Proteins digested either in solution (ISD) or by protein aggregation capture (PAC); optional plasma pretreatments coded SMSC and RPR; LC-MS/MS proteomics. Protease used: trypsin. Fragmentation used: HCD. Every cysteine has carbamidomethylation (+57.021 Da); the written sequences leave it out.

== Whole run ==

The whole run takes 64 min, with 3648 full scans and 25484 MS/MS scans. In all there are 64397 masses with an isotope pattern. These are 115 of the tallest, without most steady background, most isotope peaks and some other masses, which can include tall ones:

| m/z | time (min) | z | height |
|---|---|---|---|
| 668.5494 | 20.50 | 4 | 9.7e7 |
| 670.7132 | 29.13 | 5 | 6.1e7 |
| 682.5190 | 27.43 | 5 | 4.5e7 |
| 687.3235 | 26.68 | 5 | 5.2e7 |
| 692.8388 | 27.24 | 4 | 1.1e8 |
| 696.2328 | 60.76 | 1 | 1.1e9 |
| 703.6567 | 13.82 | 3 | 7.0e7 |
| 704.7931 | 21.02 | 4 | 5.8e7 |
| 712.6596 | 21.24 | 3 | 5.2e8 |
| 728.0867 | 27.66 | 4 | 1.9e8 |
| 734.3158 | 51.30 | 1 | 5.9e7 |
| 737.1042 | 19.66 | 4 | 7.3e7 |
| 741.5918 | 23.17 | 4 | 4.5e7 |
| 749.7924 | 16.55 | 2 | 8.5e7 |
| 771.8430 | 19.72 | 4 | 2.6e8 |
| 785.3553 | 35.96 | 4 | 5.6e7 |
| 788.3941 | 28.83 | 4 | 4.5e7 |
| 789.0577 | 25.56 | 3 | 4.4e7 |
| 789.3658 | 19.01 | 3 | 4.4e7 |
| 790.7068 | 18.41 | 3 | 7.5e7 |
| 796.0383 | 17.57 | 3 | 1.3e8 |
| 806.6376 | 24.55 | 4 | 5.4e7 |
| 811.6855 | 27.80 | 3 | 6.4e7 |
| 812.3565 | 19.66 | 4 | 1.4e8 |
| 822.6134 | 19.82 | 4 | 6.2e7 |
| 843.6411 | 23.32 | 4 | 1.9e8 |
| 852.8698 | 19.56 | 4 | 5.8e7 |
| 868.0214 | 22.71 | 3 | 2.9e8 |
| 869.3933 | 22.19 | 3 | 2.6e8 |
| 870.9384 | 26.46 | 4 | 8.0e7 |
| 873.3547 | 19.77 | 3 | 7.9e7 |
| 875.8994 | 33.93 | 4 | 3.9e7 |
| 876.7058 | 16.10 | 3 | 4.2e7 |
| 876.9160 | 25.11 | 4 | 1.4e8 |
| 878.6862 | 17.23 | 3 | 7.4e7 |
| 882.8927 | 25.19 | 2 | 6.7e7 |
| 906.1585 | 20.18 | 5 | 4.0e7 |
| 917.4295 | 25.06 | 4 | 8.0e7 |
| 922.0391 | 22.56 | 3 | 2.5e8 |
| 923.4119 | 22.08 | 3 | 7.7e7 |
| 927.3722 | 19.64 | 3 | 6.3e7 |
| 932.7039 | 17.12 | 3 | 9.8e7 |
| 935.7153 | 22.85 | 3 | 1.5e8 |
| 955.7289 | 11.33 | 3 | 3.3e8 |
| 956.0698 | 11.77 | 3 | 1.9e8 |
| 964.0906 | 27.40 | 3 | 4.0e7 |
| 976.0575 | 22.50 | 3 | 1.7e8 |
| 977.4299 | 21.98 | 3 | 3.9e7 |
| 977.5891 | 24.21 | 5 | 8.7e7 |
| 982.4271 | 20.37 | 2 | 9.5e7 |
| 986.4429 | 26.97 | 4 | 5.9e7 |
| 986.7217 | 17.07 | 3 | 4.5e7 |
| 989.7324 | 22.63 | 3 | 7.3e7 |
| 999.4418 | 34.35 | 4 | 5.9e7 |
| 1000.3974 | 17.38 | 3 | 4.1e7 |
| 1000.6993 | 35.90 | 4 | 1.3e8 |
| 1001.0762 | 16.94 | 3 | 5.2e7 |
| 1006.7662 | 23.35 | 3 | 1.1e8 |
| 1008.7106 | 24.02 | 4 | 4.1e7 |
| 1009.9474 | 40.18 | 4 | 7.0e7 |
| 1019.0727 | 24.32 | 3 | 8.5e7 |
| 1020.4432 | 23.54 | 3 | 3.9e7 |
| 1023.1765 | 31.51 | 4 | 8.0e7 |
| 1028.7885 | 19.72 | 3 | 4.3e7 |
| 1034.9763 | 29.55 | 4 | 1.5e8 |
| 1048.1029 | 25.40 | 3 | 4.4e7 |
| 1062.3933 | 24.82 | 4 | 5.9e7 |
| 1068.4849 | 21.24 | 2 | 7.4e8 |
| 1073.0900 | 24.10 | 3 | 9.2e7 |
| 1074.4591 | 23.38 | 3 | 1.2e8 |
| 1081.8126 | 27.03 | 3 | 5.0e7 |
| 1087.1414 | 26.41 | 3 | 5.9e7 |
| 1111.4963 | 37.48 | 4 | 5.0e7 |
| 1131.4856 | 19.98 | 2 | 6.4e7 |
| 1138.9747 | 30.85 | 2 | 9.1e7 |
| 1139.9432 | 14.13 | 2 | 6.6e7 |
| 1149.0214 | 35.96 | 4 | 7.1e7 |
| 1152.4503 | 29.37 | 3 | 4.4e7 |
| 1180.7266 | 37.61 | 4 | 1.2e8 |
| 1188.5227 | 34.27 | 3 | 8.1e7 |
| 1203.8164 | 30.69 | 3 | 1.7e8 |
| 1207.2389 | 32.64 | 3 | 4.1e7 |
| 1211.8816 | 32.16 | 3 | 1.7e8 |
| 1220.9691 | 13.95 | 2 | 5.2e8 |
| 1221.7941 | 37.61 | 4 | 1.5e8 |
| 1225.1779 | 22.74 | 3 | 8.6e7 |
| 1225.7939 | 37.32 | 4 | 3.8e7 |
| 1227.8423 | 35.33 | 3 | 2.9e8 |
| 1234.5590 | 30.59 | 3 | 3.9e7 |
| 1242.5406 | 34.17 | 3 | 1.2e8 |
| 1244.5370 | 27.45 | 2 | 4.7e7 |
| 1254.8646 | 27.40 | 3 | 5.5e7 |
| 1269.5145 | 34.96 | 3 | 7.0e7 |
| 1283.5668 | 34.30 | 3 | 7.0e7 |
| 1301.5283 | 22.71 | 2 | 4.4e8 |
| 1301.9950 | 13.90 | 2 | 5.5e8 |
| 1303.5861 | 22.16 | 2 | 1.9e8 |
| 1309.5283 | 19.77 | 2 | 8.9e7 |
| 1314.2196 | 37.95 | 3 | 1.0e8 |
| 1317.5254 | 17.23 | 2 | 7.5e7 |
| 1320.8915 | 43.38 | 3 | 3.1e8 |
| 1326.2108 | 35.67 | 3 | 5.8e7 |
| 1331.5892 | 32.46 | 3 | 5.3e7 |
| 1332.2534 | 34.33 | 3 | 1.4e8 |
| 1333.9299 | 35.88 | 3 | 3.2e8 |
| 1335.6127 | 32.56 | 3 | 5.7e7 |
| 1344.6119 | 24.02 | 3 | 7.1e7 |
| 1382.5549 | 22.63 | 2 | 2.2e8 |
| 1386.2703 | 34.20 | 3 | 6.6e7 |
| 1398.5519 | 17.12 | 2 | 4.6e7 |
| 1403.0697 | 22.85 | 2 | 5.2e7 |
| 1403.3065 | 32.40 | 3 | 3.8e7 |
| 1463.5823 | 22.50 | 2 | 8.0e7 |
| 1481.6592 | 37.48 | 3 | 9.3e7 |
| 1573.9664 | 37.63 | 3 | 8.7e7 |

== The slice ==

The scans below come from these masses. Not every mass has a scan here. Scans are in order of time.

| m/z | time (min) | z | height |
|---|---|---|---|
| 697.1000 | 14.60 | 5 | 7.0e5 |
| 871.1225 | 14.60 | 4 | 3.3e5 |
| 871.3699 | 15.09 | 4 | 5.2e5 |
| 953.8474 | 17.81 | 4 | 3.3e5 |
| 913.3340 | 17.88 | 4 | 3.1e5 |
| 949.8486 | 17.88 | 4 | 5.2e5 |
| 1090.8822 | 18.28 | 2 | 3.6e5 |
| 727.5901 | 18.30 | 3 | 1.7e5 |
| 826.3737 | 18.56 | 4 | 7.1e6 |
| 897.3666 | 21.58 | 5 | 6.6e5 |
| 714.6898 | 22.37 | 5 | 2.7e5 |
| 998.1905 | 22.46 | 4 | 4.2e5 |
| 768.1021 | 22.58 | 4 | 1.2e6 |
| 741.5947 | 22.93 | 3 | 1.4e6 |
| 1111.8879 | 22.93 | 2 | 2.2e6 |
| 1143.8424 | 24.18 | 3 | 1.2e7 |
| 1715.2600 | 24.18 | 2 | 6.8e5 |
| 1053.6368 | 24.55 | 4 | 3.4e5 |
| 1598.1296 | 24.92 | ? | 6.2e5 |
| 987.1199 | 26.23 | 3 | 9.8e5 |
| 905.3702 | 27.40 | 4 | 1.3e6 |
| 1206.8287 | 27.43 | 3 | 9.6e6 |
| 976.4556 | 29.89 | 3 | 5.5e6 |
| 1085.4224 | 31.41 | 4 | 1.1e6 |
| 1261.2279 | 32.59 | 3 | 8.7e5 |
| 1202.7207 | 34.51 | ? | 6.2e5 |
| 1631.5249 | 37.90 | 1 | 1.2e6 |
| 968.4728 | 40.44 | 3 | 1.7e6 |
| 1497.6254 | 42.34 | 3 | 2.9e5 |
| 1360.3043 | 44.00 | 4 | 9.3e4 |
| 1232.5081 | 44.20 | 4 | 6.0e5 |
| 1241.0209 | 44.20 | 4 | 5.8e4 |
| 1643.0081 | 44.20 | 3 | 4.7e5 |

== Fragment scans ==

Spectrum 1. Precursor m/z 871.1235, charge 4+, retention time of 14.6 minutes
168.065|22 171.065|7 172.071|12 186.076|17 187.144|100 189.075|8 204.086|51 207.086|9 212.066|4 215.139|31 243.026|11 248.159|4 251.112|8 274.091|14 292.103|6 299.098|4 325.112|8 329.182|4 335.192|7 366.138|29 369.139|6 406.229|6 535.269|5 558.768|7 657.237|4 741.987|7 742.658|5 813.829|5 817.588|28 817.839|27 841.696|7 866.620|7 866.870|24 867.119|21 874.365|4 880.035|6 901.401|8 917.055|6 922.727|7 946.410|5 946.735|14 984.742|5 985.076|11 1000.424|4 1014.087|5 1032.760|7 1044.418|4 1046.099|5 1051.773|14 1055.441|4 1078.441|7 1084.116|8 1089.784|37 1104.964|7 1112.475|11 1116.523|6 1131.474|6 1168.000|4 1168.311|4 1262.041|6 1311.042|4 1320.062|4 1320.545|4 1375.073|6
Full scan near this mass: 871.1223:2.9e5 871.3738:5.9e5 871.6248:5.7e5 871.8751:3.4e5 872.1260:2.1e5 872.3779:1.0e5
ID: TLNGGSDAQDGNQPQHNGESNEDSKDNHEASTK [99%]
Explained peaks: 172.071 -> internal-NG; 187.144 -> a2; 215.139 -> b2; 248.159 -> y2; 329.182 -> b3; 335.192 -> y3; 406.229 -> y4; 535.269 -> y5; 558.768 -> y10++; 741.987 -> y20+++; 817.588 -> y31++++; 817.839 -> y31++++ isotope; 841.696 -> y23+++; 866.620 -> prec-H2O++++; 866.870 -> prec-NH3++++; 867.119 -> prec-NH3++++ isotope; 874.365 -> y16++; 880.035 -> y24+++; 901.401 -> y8; 922.727 -> y25+++; 946.410 -> y26+++; 984.742 -> y27+++; 985.076 -> y27+++ isotope; 1032.760 -> y29+++; 1051.773 -> y30+++; 1055.441 -> y19-NH3++; 1089.784 -> y31+++; 1112.475 -> y20++; 1116.523 -> y10; 1168.000 -> y21-NH3++; 1262.041 -> y23++; 1311.042 -> y24-NH3++; 1375.073 -> y25-NH3++

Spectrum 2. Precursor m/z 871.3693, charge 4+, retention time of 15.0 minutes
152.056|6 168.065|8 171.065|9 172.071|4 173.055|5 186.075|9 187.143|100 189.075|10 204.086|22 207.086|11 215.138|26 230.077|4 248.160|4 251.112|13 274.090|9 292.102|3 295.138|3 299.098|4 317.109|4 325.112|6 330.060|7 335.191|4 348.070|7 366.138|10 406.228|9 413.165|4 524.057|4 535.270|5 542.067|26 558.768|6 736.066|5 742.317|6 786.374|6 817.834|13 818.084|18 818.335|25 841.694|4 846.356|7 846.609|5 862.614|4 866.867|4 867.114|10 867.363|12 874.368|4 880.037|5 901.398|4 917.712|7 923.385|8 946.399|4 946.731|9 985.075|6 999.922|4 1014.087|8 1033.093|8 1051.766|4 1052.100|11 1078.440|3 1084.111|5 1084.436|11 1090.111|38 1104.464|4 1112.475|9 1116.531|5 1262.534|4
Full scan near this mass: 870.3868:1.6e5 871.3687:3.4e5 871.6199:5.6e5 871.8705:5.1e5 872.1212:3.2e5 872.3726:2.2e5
ID: TLNGGSDAQDGN(+0.98)QPQHNGESNEDSKDNHEASTK [45%]; or TLN(+0.98)GGSDAQDGNQPQHNGESNEDSKDNHEASTK [35%]; or TLNGGSDAQDGNQ(+0.98)PQHNGESNEDSKDNHEASTK [10%]
The doubt is over which residue is modified.
Explained peaks, assuming the first: 172.071 -> internal-NG; 173.055 -> internal-DG; 187.143 -> a2; 215.138 -> b2; 230.077 -> internal-DN; 248.160 -> y2; 317.109 -> internal-GGSD; 335.191 -> y3; 406.228 -> y4; 535.270 -> y5; 558.768 -> y10++; 786.374 -> y7; 817.834 -> y31++++; 818.084 -> y31++++ isotope; 818.335 -> y31++++ 2nd isotope; 866.867 -> prec-H2O++++; 867.114 -> prec-NH3++++; 867.363 -> prec-NH3++++ isotope; 874.368 -> y16++; 901.398 -> y8; 946.731 -> y26+++; 985.075 -> y27+++; 999.922 -> y18++; 1014.087 -> y28+++; 1033.093 -> y29+++; 1052.100 -> y30+++; 1090.111 -> y31+++; 1112.475 -> y20++; 1116.531 -> y10; 1262.534 -> y23++

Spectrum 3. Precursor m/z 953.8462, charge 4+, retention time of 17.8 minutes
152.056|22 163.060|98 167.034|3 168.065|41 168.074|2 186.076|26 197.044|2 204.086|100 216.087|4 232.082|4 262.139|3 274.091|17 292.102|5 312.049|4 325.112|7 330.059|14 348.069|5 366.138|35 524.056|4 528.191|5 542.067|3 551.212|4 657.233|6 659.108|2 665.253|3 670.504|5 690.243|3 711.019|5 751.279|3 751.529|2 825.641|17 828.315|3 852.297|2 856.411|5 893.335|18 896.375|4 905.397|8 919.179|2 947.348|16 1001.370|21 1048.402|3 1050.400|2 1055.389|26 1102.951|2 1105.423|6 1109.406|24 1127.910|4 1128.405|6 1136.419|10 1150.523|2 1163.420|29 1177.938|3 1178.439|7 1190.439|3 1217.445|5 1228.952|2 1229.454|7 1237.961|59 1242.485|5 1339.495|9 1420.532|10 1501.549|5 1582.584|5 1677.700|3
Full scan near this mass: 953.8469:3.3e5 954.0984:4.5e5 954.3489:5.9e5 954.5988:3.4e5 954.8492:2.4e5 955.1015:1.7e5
ID: WGQNCSCHHGGYYNCEDK, glycosylated (about 1541 Da of glycan, composition uncertain) [90%]
Explained peaks: 168.065 -> ox HexNAc-2H2O; 186.076 -> ox HexNAc-H2O; 204.086 -> ox HexNAc; 262.139 -> y2; 366.138 -> ox HexHexNAc; 528.191 -> ox Hex2HexNAc; 551.212 -> y4; 665.253 -> y5; 751.279 -> Y4++++; 751.529 -> Y4++++ isotope; 825.641 -> Y1+++; 828.315 -> y6; 893.335 -> Y2+++; 947.348 -> Y3+++; 1001.370 -> Y4+++; 1048.402 -> y8; 1055.389 -> Y5+++; 1105.423 -> y9; 1136.419 -> Y0++; 1237.961 -> Y1++; 1242.485 -> y10; 1339.495 -> Y2++; 1420.532 -> Y3++; 1501.549 -> Y4++; 1582.584 -> Y5++

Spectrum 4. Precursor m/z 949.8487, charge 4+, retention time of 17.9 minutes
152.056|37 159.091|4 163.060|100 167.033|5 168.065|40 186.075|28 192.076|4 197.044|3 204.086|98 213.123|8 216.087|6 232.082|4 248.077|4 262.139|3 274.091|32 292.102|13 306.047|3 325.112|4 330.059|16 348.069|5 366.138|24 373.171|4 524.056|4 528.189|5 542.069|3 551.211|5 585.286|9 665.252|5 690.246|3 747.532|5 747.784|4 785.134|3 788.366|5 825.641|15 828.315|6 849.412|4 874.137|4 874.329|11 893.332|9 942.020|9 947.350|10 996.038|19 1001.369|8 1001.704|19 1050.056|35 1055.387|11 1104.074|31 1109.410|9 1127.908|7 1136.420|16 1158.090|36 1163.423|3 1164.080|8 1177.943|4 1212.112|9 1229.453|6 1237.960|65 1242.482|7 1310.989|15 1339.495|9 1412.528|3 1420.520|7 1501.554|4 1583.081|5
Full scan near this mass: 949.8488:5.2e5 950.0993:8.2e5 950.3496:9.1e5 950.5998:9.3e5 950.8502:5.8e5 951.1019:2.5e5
ID: WGQNCSCHHGGYYNCEDK with an N-glycan of about 1525 Da, composition not settled [90%]
Explained peaks: 159.091 -> immonium W; 168.065 -> ox HexNAc-2H2O; 186.075 -> ox HexNAc-H2O; 204.086 -> ox HexNAc; 262.139 -> y2; 366.138 -> ox HexHexNAc; 373.171 -> y3-H2O; 528.189 -> ox Hex2HexNAc; 551.211 -> y4; 665.252 -> y5; 825.641 -> Y1+++; 828.315 -> y6; 874.329 -> Y1+Fuc+++; 893.332 -> Y2+++; 942.020 -> Y2+Fuc+++; 947.350 -> Y3+++; 1001.369 -> Y4+++; 1001.704 -> Y4+++ isotope; 1055.387 -> Y5+++; 1136.420 -> Y0++; 1237.960 -> Y1++; 1242.482 -> y10; 1310.989 -> Y1+Fuc++; 1339.495 -> Y2++; 1412.528 -> Y2+Fuc++; 1420.520 -> Y3++; 1501.554 -> Y4++

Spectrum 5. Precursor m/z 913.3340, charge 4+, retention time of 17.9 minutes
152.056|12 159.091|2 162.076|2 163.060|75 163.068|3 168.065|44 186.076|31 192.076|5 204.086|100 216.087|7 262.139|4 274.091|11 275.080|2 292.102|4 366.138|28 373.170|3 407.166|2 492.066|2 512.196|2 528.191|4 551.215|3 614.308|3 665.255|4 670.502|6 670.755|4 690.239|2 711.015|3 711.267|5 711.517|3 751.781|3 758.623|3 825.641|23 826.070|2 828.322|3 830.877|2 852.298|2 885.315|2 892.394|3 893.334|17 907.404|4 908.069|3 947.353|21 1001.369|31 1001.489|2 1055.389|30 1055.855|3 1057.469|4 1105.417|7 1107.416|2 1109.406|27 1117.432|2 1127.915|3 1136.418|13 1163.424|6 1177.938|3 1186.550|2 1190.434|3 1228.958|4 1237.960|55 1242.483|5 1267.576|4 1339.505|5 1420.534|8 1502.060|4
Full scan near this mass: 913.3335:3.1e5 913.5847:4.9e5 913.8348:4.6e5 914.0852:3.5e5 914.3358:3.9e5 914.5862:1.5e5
ID: WGQNCSCHHGGYYNCEDK with an N-glycan of about 1378 Da, composition not settled [90%]
Explained peaks: 159.091 -> immonium W; 168.065 -> ox HexNAc-2H2O; 186.076 -> ox HexNAc-H2O; 204.086 -> ox HexNAc; 262.139 -> y2; 275.080 -> internal-NC; 366.138 -> ox HexHexNAc; 373.170 -> y3-H2O; 528.191 -> ox Hex2HexNAc; 551.215 -> y4; 665.255 -> y5; 825.641 -> Y1+++; 828.322 -> y6; 885.315 -> y14-NH3++; 893.334 -> Y2+++; 947.353 -> Y3+++; 1001.369 -> Y4+++; 1055.389 -> Y5+++; 1105.417 -> y9; 1136.418 -> Y0++; 1237.960 -> Y1++; 1242.483 -> y10; 1339.505 -> Y2++; 1420.534 -> Y3++

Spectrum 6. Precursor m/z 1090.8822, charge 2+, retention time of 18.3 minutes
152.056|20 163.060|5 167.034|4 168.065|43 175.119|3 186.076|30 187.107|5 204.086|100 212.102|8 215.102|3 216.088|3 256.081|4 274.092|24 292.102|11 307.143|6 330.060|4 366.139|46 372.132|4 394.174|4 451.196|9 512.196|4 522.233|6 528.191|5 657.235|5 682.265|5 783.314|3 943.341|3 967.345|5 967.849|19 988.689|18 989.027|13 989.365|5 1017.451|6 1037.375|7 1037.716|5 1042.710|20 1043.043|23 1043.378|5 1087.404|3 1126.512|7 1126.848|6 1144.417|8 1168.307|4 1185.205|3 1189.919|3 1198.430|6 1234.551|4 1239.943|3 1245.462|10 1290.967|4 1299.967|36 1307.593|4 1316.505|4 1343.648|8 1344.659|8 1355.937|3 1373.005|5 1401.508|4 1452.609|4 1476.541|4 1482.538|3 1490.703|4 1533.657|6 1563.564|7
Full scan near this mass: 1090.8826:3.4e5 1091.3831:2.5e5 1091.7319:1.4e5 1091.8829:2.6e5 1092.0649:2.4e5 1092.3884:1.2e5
ID: MDPNCSCATGGSCTCAGSCK [90%]
Explained peaks: 307.143 -> y2; 394.174 -> y3; 451.196 -> y4; 522.233 -> y5; 682.265 -> y6; 783.314 -> y7; 943.341 -> y8; 967.849 -> y18++; 1087.404 -> y10; 1144.417 -> y11; 1245.462 -> y12; 1316.505 -> y13; 1476.541 -> y14; 1563.564 -> y15

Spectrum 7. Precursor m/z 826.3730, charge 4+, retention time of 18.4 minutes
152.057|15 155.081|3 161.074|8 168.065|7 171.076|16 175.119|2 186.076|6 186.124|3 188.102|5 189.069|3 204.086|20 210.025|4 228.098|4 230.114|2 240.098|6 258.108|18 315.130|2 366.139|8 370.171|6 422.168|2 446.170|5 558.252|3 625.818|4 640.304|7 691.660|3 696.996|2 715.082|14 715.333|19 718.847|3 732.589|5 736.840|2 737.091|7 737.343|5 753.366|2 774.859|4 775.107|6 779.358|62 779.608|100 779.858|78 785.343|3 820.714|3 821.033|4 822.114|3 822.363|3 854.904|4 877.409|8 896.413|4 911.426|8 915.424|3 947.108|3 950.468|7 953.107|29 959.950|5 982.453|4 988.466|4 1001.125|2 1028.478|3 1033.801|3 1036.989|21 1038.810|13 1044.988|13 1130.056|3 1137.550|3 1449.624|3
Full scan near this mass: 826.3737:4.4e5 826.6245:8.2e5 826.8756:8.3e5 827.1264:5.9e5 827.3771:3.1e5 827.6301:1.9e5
ID: GMP(+15.99)GSP(+15.99)GGP(+15.99)GSDGKPGPP(+15.99)GSQGESGRP(+15.99)GPP(+15.99)GPSGPR [25%]
Explained peaks: 161.074 -> a2; 175.119 -> y1; 189.069 -> b2; 228.098 -> internal-P(+15.99)GG; 240.098 -> internal-P(+15.99)GS-H2O; 258.108 -> internal-P(+15.99)GS; 315.130 -> internal-QGE; 446.170 -> b5; 558.252 -> internal-P(+15.99)GSDGK; 625.818 -> y13++; 640.304 -> y20+++; 691.660 -> y22+++; 718.847 -> y15++; 753.366 -> y24+++; 779.358 -> y34++++; 779.608 -> y34++++ isotope; 779.858 -> y34++++ 2nd isotope; 820.714 -> y26+++; 822.114 -> prec-NH3++++; 822.363 -> prec-NH3++++ isotope; 854.904 -> y18++; 877.409 -> y28+++; 896.413 -> y29+++; 911.426 -> y19++; 915.424 -> y30+++; 950.468 -> y10; 953.107 -> y31+++; 959.950 -> y20++; 988.466 -> y21++; 1001.125 -> y33+++; 1028.478 -> y22-NH3++; 1036.989 -> y22++; 1038.810 -> y34+++

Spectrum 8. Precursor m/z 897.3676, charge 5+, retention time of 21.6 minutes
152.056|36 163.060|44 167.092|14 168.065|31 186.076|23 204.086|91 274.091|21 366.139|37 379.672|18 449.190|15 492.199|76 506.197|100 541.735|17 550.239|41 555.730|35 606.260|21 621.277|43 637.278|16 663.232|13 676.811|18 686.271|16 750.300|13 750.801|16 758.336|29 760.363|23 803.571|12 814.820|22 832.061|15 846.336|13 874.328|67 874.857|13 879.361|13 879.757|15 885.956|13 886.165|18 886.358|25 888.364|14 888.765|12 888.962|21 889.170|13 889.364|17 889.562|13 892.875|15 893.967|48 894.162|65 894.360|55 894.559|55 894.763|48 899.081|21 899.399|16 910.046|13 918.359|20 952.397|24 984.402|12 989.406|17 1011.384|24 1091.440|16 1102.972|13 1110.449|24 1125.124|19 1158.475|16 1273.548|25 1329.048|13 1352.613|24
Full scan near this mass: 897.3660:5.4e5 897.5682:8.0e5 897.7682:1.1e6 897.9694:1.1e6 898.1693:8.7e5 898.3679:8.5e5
ID: RCECGPGGHVTCQEGAACGPHEECRLEDGVQACHATGCGR [90%]
Explained peaks: 379.672 -> y7++; 449.190 -> y4; 506.197 -> b9++; 550.239 -> y5; 555.730 -> b10++; 606.260 -> b11++; 621.277 -> y6; 637.278 -> y12++; 663.232 -> b5; 686.271 -> b12++; 750.300 -> b13++; 750.801 -> y14-NH3++; 758.336 -> y7; 814.820 -> b14++; 846.336 -> b23+++; 874.328 -> b8; 893.967 -> prec-NH3^5; 894.162 -> prec-NH3^5 isotope; 894.360 -> prec-NH3^5 2nd isotope; 894.559 -> prec-NH3^5 3rd isotope; 918.359 -> y8; 952.397 -> y26+++; 989.406 -> y9; 1011.384 -> b9; 1091.440 -> y29+++; 1102.972 -> y19++; 1110.449 -> b10; 1125.124 -> y30+++; 1273.548 -> y12

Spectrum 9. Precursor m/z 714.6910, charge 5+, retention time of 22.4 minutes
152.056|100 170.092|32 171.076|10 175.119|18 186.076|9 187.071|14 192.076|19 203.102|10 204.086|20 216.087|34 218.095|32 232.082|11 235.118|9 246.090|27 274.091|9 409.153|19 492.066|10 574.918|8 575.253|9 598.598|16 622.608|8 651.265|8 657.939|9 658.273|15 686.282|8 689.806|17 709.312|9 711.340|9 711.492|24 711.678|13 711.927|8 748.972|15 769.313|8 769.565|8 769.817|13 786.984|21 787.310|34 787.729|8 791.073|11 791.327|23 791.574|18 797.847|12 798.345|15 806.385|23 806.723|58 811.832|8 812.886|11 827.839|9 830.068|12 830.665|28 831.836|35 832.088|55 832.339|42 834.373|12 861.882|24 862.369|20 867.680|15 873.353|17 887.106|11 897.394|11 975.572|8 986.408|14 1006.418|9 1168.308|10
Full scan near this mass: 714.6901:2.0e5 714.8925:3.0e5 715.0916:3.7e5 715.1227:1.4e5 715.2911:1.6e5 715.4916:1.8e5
ID: NMYSGGENVQMNGDTPHDGGHGGGGHGDCEELQR [90%]
Explained peaks: 175.119 -> y1; 218.095 -> a2; 246.090 -> b2; 409.153 -> b3; 657.939 -> y19+++; 658.273 -> y19+++ isotope; 686.282 -> y13++; 748.972 -> y22+++; 786.984 -> y23+++; 811.832 -> y16++; 830.665 -> y24+++; 834.373 -> y6; 873.353 -> y25+++; 986.408 -> y19++; 1006.418 -> y8

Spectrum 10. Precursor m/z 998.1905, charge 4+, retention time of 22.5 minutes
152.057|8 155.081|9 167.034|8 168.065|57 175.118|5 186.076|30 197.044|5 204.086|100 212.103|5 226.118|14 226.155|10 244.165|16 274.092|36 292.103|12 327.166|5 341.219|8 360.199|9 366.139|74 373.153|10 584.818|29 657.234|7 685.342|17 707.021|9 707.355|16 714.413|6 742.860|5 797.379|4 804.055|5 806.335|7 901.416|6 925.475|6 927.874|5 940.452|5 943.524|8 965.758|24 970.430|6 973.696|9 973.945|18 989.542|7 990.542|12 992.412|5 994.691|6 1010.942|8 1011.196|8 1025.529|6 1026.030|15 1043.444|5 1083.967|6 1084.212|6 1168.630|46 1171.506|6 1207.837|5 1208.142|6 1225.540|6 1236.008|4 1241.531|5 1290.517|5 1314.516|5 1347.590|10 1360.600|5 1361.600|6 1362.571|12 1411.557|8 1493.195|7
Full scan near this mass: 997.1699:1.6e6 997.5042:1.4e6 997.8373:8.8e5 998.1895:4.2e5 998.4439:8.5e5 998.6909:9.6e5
ID: GADPES(+79.97)PRREEMGCNADQESQSGPGVPQTQGGEVKPK [35%]
Explained peaks: 226.155 -> y2-H2O; 244.165 -> y2; 584.818 -> y11++; 714.413 -> y7; 927.874 -> b17-H3PO4++; 943.524 -> y9; 973.696 -> prec-H3PO4++++; 973.945 -> prec-H3PO4++++ isotope; 1168.630 -> y11; 1236.008 -> b23-H3PO4++; 1362.571 -> b26-H3PO4++; 1411.557 -> b26++

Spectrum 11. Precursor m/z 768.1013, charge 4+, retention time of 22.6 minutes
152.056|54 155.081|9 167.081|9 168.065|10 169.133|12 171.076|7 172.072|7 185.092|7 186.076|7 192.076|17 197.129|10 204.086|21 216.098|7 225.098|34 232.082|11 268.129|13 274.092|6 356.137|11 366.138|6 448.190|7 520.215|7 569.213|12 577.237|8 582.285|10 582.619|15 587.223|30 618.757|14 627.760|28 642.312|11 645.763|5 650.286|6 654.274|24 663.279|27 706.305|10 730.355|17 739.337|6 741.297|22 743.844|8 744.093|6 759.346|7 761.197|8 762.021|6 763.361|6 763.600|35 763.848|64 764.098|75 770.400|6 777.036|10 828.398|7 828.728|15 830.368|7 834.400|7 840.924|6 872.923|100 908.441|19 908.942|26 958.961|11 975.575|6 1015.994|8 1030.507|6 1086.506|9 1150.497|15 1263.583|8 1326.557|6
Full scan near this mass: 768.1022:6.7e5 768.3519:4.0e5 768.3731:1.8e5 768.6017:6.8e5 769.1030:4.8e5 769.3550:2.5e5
ID: SHMSGSPGPGGSNTAPSTPVIGGSDKPGM(+15.99)EEK [90%]
Explained peaks: 155.081 -> internal-PG; 167.081 -> internal-SP-H2O; 169.133 -> internal-PV-CO; 185.092 -> internal-SP; 197.129 -> internal-PV; 216.098 -> internal-NT; 225.098 -> b2; 356.137 -> b3; 448.190 -> b10++; 520.215 -> b12++; 569.213 -> b6-H2O; 577.237 -> b13++; 582.285 -> y17+++; 582.619 -> y17+++ isotope; 587.223 -> b6; 618.757 -> b14-H2O++; 627.760 -> b14++; 642.312 -> y6-CH4SO; 654.274 -> b15-H2O++; 663.279 -> b15++; 706.305 -> y6; 730.355 -> y14++; 741.297 -> b8; 763.600 -> prec-H2O++++; 763.848 -> prec-NH3++++; 764.098 -> prec-NH3++++ isotope; 770.400 -> y7-CH4SO; 777.036 -> y24+++; 828.398 -> y26+++; 828.728 -> y26+++ isotope; 834.400 -> y7; 840.924 -> y17-CH4SO++; 872.923 -> y17++; 908.441 -> y18++; 908.942 -> y18++ isotope; 958.961 -> y19++; 1015.994 -> y20++; 1086.506 -> y11-CH4SO; 1150.497 -> y11; 1263.583 -> y12

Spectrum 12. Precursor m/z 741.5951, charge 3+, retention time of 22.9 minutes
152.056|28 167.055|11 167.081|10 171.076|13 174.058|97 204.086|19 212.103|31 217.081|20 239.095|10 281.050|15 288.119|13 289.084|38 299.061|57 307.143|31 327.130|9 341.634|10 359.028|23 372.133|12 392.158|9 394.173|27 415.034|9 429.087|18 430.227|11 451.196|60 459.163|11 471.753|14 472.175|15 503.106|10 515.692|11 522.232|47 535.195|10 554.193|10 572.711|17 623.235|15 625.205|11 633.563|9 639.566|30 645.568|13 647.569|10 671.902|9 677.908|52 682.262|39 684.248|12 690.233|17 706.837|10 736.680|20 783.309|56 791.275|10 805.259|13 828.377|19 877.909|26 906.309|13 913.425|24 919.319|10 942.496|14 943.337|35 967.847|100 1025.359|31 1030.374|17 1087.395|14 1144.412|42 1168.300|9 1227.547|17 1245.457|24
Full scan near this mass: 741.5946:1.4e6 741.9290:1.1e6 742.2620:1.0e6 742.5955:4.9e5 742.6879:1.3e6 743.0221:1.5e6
Relative to scan 6, the neutral mass is about 42.01 Da heavier. Recurring here: that scan's y5, y6, y7, y8, y10, y11, y12 and y18++.
ID: (+42.01)-MDPNCSCATGGSCTCAGSCK [99%]
Explained peaks: 174.058 -> b1; 212.103 -> internal-PN; 289.084 -> b2; 307.143 -> y2; 327.130 -> internal-DPN; 341.634 -> y6++; 372.133 -> internal-PNC; 392.158 -> y7++; 394.173 -> y3; 451.196 -> y4; 459.163 -> internal-PNCS; 472.175 -> y8++; 515.692 -> y9++; 522.232 -> y5; 535.195 -> y10-H2O++; 572.711 -> y11++; 623.235 -> y12++; 645.568 -> y18+++; 682.262 -> y6; 690.233 -> internal-PNCSCA; 783.309 -> y7; 919.319 -> y17++; 943.337 -> y8; 967.847 -> y18++; 1025.359 -> y19++; 1030.374 -> y9; 1087.395 -> y10; 1144.412 -> y11; 1245.457 -> y12

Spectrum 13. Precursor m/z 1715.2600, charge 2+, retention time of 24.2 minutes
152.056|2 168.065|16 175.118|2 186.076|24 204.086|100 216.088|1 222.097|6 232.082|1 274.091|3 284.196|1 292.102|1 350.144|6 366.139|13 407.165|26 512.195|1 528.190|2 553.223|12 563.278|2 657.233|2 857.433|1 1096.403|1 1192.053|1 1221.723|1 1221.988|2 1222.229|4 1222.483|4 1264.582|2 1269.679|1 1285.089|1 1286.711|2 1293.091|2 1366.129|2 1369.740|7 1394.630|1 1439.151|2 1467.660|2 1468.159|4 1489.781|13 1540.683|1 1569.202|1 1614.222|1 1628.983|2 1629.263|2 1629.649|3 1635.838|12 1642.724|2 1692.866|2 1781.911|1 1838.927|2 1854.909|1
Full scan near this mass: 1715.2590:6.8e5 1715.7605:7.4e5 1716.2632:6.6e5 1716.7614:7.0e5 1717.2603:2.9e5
ID: AVLVNN(+2141.79)ITTGER as its M+1 isotope [90%]
Explained peaks: 168.065 -> ox HexNAc-2H2O; 175.118 -> y1; 186.076 -> ox HexNAc-H2O; 204.086 -> ox HexNAc; 274.091 -> ox NeuAc-H2O; 284.196 -> b3; 292.102 -> ox NeuAc; 366.139 -> ox HexHexNAc; 512.195 -> ox HexHexNAcFuc; 528.190 -> ox Hex2HexNAc; 563.278 -> y5; 657.233 -> ox HexHexNAcNeuAc; 1286.711 -> Y0; 1489.781 -> Y1; 1635.838 -> Y1+Fuc; 1692.866 -> Y2; 1838.927 -> Y2+Fuc; 1854.909 -> Y3

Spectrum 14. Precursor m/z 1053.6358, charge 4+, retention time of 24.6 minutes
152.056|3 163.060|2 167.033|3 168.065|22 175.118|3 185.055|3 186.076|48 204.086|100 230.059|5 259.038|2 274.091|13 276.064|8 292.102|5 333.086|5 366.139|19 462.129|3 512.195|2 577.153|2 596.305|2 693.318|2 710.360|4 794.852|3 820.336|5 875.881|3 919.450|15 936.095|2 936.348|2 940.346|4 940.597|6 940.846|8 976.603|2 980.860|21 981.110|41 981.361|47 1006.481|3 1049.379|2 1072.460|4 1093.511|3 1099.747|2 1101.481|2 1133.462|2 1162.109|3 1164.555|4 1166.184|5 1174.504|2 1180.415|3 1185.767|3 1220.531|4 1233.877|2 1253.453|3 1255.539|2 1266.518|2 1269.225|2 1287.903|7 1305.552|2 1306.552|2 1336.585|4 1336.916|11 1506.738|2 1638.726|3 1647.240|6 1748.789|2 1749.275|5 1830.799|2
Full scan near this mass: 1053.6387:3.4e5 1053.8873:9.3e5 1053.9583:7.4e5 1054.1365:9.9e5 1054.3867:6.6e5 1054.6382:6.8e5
ID: unknown

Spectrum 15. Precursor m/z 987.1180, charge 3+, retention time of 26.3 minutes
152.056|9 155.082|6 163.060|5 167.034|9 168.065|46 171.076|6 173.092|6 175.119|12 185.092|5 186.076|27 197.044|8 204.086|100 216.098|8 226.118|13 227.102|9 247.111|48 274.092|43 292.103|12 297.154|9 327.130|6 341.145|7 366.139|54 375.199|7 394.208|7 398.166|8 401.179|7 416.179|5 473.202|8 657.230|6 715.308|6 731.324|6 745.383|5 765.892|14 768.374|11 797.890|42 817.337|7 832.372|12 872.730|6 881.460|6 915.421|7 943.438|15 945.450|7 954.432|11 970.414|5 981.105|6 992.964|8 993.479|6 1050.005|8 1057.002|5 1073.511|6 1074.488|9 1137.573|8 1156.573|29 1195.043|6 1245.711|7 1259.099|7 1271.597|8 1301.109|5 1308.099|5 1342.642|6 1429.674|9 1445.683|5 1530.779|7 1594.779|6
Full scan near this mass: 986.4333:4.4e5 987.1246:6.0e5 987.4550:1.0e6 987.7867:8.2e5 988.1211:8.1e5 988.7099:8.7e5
ID: SGASGPENFQVGSM(+15.99)PPAQQQITSGQM(+15.99)HR [90%]
Explained peaks: 175.119 -> y1; 216.098 -> b3; 731.324 -> y6; 765.892 -> y14-CH4SO++; 768.374 -> y7-CH4SO; 797.890 -> y14++; 832.372 -> y7; 881.460 -> y8-CH4SO; 915.421 -> y25+++; 943.438 -> y17++; 945.450 -> y8; 981.105 -> prec-H2O+++; 992.964 -> y18++; 1057.002 -> y19++; 1073.511 -> y9; 1074.488 -> b11; 1137.573 -> y10-CH4SO; 1530.779 -> y14-CH4SO; 1594.779 -> y14

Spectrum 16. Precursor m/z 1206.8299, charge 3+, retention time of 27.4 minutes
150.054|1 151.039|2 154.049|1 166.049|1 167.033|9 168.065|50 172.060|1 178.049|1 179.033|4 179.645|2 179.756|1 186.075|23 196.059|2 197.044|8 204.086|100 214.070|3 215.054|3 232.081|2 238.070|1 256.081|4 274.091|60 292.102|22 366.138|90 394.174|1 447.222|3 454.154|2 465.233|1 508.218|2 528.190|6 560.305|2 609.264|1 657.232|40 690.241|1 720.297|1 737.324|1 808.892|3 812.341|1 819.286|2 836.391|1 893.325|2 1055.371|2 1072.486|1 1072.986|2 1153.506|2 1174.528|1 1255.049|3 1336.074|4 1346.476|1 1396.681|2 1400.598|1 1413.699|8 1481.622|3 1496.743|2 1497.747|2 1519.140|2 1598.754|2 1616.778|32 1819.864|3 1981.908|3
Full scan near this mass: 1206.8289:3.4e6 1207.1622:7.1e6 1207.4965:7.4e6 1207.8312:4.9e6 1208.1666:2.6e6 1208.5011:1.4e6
ID: ITYSIVQTN(+2204.77)CSK [90%]
Explained peaks: 168.065 -> ox HexNAc-2H2O; 186.075 -> ox HexNAc-H2O; 204.086 -> ox HexNAc; 274.091 -> ox NeuAc-H2O; 292.102 -> ox NeuAc; 366.138 -> ox HexHexNAc; 394.174 -> y3; 447.222 -> b4-H2O; 465.233 -> b4; 508.218 -> y4; 528.190 -> ox Hex2HexNAc; 560.305 -> b5-H2O; 609.264 -> y5; 657.232 -> ox HexHexNAcNeuAc; 720.297 -> y6-NH3; 737.324 -> y6; 808.892 -> Y1++; 836.391 -> y7; 1072.486 -> Y4++; 1072.986 -> Y4++ isotope; 1153.506 -> Y5++; 1413.699 -> Y0; 1616.778 -> Y1; 1819.864 -> Y2; 1981.908 -> Y3

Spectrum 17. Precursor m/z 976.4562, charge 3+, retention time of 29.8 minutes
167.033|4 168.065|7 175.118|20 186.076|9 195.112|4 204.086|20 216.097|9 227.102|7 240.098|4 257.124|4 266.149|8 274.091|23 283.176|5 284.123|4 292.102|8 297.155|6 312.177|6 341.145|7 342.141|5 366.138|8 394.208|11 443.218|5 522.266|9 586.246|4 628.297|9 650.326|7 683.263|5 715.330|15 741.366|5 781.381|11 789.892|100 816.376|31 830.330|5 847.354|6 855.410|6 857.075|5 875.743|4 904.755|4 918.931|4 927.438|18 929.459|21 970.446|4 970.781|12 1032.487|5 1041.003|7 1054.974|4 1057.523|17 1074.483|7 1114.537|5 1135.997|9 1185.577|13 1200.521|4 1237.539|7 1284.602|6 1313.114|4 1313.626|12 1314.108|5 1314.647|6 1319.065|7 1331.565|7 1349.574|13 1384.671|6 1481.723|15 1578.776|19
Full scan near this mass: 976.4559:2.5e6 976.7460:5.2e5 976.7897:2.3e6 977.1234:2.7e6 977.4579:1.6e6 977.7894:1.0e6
Against scan 15, the neutral mass is about 31.99 Da lighter. Shared peaks include that scan's b3, b11 and y1. Shifted by that mass, divided by the ion's charge: that scan's y17++ to 927.438, y19++ to 1041.003, y25+++ to 904.755.
ID: SGASGPENFQVGSMPPAQQQITSGQMHR [99%]
Explained peaks: 175.118 -> y1; 195.112 -> internal-PP; 216.097 -> b3; 227.102 -> internal-PE; 257.124 -> internal-QQ; 266.149 -> internal-PPA; 284.123 -> internal-GPE; 297.155 -> internal-PAQ; 312.177 -> y2; 341.145 -> internal-PEN; 342.141 -> b5-H2O; 394.208 -> internal-PPAQ; 443.218 -> y3; 522.266 -> internal-PPAQQ; 586.246 -> b7; 628.297 -> y5; 650.326 -> internal-PPAQQQ; 683.263 -> b8-NH3; 715.330 -> y6; 741.366 -> y13++; 781.381 -> y14-NH3++; 789.892 -> y14++; 816.376 -> y7; 830.330 -> b9-NH3; 847.354 -> b9; 855.410 -> y15++; 904.755 -> y25+++; 918.931 -> y17-NH3++; 927.438 -> y17++; 929.459 -> y8; 970.446 -> prec-H2O+++; 970.781 -> prec-NH3+++; 1032.487 -> y19-NH3++; 1041.003 -> y19++; 1057.523 -> y9; 1074.483 -> b11; 1114.537 -> y20++; 1185.577 -> y10; 1200.521 -> b13-H2O; 1284.602 -> y23++; 1313.114 -> y24++; 1313.626 -> y11; 1331.565 -> b14-H2O; 1349.574 -> b14; 1384.671 -> y12; 1481.723 -> y13; 1578.776 -> y14

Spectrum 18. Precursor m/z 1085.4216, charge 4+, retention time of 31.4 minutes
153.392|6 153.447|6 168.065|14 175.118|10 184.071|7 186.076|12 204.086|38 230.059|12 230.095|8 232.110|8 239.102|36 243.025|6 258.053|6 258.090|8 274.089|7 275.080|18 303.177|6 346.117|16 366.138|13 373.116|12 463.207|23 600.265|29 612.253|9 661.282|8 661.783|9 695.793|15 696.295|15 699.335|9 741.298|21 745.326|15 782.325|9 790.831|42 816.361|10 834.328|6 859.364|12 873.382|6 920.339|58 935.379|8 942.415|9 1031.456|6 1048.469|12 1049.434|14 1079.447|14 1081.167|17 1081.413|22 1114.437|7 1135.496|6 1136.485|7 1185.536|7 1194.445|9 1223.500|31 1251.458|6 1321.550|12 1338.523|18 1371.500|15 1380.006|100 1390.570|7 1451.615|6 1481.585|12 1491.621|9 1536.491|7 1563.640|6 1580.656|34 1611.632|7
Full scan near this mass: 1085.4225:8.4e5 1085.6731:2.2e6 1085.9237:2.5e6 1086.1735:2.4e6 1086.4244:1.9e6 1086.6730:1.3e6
ID: CNAGFFHTLSGECVPCDCNGNSNECLDGSGYCVHCQR [99%]
Explained peaks: 175.118 -> y1; 230.095 -> internal-PC-CO; 258.053 -> b2-NH3; 258.090 -> internal-PC; 275.080 -> b2; 303.177 -> y2; 346.117 -> b3; 373.116 -> internal-PCD; 463.207 -> y3; 600.265 -> y4; 612.253 -> y10++; 661.282 -> b12++; 661.783 -> b12++ isotope; 699.335 -> y5; 741.298 -> b13++; 782.325 -> b14-NH3++; 790.831 -> b14++; 834.328 -> b7; 859.364 -> y6; 920.339 -> y23+++; 935.379 -> b8; 1048.469 -> b9; 1079.447 -> y8; 1081.167 -> prec-NH3++++; 1081.413 -> prec-NH3++++ isotope; 1135.496 -> b10; 1223.500 -> y10; 1251.458 -> y21++; 1321.550 -> b12; 1338.523 -> y11; 1371.500 -> y23-NH3++; 1380.006 -> y23++; 1451.615 -> y12; 1481.585 -> b13; 1563.640 -> b14-NH3; 1580.656 -> b14; 1611.632 -> y13

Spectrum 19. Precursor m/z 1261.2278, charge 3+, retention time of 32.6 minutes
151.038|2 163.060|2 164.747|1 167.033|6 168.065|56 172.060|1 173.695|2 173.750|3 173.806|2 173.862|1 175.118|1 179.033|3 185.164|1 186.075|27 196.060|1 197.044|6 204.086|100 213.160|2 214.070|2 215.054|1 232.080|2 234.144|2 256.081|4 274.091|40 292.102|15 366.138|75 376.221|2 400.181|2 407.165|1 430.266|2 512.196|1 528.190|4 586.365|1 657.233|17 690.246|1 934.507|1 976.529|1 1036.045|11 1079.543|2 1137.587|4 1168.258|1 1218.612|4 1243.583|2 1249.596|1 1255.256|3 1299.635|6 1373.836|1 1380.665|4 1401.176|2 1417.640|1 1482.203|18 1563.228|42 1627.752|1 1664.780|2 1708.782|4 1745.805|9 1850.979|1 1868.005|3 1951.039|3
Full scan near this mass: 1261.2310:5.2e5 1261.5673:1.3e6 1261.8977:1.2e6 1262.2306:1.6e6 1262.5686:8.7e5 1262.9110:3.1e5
ID: VLYLAAYNCTLRPVSK plus an N-glycan near 1914 Da; its composition is open [90%]
Explained peaks: 168.065 -> ox HexNAc-2H2O; 185.164 -> a2; 186.075 -> ox HexNAc-H2O; 204.086 -> ox HexNAc; 213.160 -> b2; 234.144 -> y2; 274.091 -> ox NeuAc-H2O; 292.102 -> ox NeuAc; 366.138 -> ox HexHexNAc; 376.221 -> b3; 430.266 -> y4; 528.190 -> ox Hex2HexNAc; 586.365 -> y5; 657.233 -> ox HexHexNAcNeuAc; 934.507 -> Y0++; 1036.045 -> Y1++; 1137.587 -> Y2++; 1218.612 -> Y3++; 1299.635 -> Y4++; 1380.665 -> Y5++; 1868.005 -> Y0

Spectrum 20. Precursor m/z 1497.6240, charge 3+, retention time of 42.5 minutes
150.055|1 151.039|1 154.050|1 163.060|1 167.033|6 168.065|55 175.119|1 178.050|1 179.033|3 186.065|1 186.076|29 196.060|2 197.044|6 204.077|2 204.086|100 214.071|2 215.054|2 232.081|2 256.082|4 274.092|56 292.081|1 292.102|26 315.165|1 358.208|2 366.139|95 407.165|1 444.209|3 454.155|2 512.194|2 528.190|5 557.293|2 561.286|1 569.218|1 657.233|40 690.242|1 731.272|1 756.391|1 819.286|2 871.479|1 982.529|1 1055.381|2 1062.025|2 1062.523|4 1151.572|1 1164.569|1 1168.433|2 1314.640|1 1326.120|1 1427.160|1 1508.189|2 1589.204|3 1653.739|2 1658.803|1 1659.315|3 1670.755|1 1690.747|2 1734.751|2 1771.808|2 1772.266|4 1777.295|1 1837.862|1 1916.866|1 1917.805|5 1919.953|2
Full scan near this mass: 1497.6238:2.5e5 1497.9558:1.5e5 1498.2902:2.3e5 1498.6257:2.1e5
ID: SVQEIQATFFYFTPNK carrying about 2571 Da of N-glycan of unsettled composition [90%]
Explained peaks: 168.065 -> ox HexNAc-2H2O; 186.076 -> ox HexNAc-H2O; 204.086 -> ox HexNAc; 274.092 -> ox NeuAc-H2O; 292.102 -> ox NeuAc; 315.165 -> b3; 358.208 -> y3; 366.139 -> ox HexHexNAc; 444.209 -> b4; 512.194 -> ox HexHexNAcFuc; 528.190 -> ox Hex2HexNAc; 557.293 -> b5; 657.233 -> ox HexHexNAcNeuAc; 756.391 -> b7; 1062.025 -> Y1++; 1062.523 -> Y1++ isotope; 1151.572 -> b10; 1164.569 -> y9; 1314.640 -> b11; 1919.953 -> Y0

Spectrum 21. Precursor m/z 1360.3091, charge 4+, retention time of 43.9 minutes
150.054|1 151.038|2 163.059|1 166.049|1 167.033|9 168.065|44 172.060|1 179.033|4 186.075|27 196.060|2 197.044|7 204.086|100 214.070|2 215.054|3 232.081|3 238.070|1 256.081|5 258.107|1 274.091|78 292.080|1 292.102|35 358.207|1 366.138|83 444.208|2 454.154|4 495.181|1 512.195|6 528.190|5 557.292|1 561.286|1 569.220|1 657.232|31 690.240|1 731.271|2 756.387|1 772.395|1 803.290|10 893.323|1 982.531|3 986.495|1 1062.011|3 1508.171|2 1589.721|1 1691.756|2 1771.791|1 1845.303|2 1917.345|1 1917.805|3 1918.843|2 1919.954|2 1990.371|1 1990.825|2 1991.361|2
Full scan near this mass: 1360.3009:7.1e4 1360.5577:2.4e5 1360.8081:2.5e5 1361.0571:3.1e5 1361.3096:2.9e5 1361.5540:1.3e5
ID: SVQEIQATFFYFTPNK carrying about 3518 Da of N-glycan of unsettled composition [90%]
Explained peaks: 168.065 -> ox HexNAc-2H2O; 186.075 -> ox HexNAc-H2O; 204.086 -> ox HexNAc; 258.107 -> internal-QE; 274.091 -> ox NeuAc-H2O; 292.102 -> ox NeuAc; 358.207 -> y3; 366.138 -> ox HexHexNAc; 444.208 -> b4; 512.195 -> ox HexHexNAcFuc; 528.190 -> ox Hex2HexNAc; 557.292 -> b5; 657.232 -> ox HexHexNAcNeuAc; 756.387 -> b7; 986.495 -> b9-H2O; 1062.011 -> Y1++; 1919.954 -> Y0

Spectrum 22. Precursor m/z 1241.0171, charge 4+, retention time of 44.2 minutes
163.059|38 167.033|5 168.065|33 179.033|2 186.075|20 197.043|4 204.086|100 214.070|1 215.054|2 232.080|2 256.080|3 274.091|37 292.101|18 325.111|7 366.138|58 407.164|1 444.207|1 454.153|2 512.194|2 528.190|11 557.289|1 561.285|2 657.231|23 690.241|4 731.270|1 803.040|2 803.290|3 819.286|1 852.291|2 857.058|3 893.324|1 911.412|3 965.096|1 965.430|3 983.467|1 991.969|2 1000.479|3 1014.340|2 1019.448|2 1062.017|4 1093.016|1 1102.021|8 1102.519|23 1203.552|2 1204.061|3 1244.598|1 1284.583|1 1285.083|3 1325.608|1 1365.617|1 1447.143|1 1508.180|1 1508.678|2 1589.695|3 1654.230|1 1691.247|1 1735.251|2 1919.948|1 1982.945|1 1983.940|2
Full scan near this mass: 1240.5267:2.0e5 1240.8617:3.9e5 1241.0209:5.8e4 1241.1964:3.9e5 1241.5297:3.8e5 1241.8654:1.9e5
ID: no confident match

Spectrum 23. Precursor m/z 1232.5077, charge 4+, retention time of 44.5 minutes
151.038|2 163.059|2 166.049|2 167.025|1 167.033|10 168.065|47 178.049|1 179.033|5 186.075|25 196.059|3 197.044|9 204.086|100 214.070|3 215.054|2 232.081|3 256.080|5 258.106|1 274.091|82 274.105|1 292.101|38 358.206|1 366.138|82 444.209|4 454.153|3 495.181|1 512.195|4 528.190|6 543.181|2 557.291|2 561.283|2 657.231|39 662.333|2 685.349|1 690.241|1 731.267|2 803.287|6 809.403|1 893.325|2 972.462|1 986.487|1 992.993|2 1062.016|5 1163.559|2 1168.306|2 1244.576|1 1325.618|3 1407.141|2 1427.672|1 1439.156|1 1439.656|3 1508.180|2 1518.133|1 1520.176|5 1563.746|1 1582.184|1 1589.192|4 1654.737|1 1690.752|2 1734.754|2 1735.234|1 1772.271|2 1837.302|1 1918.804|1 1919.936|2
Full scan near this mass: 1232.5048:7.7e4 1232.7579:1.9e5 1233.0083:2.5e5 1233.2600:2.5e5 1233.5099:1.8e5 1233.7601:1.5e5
ID: SVQEIQATFFYFTPN(+3007.06)K [90%]
Explained peaks: 168.065 -> ox HexNAc-2H2O; 186.075 -> ox HexNAc-H2O; 204.086 -> ox HexNAc; 274.091 -> ox NeuAc-H2O; 292.101 -> ox NeuAc; 358.206 -> y3; 366.138 -> ox HexHexNAc; 444.209 -> b4; 512.195 -> ox HexHexNAcFuc; 528.190 -> ox Hex2HexNAc; 557.291 -> b5; 657.231 -> ox HexHexNAcNeuAc; 685.349 -> b6; 986.487 -> b9-H2O; 1062.016 -> Y1++; 1163.559 -> Y2++; 1244.576 -> Y3++; 1325.618 -> Y4++; 1919.936 -> Y0

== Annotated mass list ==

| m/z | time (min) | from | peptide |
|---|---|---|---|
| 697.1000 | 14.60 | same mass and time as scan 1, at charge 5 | TLNGGSDAQDGNQPQHNGESNEDSKDNHEASTK |
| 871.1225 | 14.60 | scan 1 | TLNGGSDAQDGNQPQHNGESNEDSKDNHEASTK |
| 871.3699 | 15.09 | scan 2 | TLNGGSDAQDGN(+0.98)QPQHNGESNEDSKDNHEASTK (site uncertain) |
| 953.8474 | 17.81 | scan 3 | WGQNCSCHHGGYYNCEDK with an N-glycan of about 1541 Da, composition not settled |
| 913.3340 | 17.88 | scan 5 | WGQNCSCHHGGYYNCEDK carrying about 1378 Da of N-glycan of unsettled composition |
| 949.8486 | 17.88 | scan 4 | WGQNCSCHHGGYYNCEDK, glycosylated (about 1525 Da of glycan, composition uncertain) |
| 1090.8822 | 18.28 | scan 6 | MDPNCSCATGGSCTCAGSCK |
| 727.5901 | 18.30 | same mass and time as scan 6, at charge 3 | MDPNCSCATGGSCTCAGSCK |
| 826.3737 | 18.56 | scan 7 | GMP(+15.99)GSP(+15.99)GGP(+15.99)GSDGKPGPP(+15.99)GSQGESGRP(+15.99)GPP(+15.99)GPSGPR (only a guess) |
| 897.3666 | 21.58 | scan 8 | RCECGPGGHVTCQEGAACGPHEECRLEDGVQACHATGCGR |
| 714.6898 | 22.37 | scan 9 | NMYSGGENVQMNGDTPHDGGHGGGGHGDCEELQR |
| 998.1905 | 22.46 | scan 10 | GADPES(+79.97)PRREEMGCNADQESQSGPGVPQTQGGEVKPK (only a guess) |
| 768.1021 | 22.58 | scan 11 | SHMSGSPGPGGSNTAPSTPVIGGSDKPGM(+15.99)EEK |
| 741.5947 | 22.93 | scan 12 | (+42.01)-MDPNCSCATGGSCTCAGSCK |
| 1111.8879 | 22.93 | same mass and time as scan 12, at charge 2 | (+42.01)-MDPNCSCATGGSCTCAGSCK |
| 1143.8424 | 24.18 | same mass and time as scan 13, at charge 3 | AVLVNN(+2141.79)ITTGER as its M+1 isotope |
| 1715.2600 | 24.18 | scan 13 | AVLVNN(+2141.79)ITTGER as its M+1 isotope |
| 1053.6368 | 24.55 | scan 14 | unknown |
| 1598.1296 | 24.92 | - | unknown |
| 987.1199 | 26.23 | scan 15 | SGASGPENFQVGSM(+15.99)PPAQQQITSGQM(+15.99)HR |
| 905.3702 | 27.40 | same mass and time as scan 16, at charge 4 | ITYSIVQTN(+2204.77)CSK |
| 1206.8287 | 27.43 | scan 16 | ITYSIVQTN(+2204.77)CSK |
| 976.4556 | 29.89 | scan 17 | SGASGPENFQVGSMPPAQQQITSGQMHR |
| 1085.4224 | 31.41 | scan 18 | CNAGFFHTLSGECVPCDCNGNSNECLDGSGYCVHCQR |
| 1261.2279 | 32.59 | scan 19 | VLYLAAYNCTLRPVSK carrying about 1914 Da of N-glycan of unsettled composition |
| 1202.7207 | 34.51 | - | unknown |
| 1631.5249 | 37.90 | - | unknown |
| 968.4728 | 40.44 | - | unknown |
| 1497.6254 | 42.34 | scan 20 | SVQEIQATFFYFTPNK plus an N-glycan near 2571 Da; its composition is open |
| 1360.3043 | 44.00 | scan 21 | SVQEIQATFFYFTPNK plus an N-glycan near 3518 Da; its composition is open |
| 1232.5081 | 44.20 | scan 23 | SVQEIQATFFYFTPN(+3007.06)K |
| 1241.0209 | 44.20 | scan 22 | unknown |
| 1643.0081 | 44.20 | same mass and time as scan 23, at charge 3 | SVQEIQATFFYFTPN(+3007.06)K |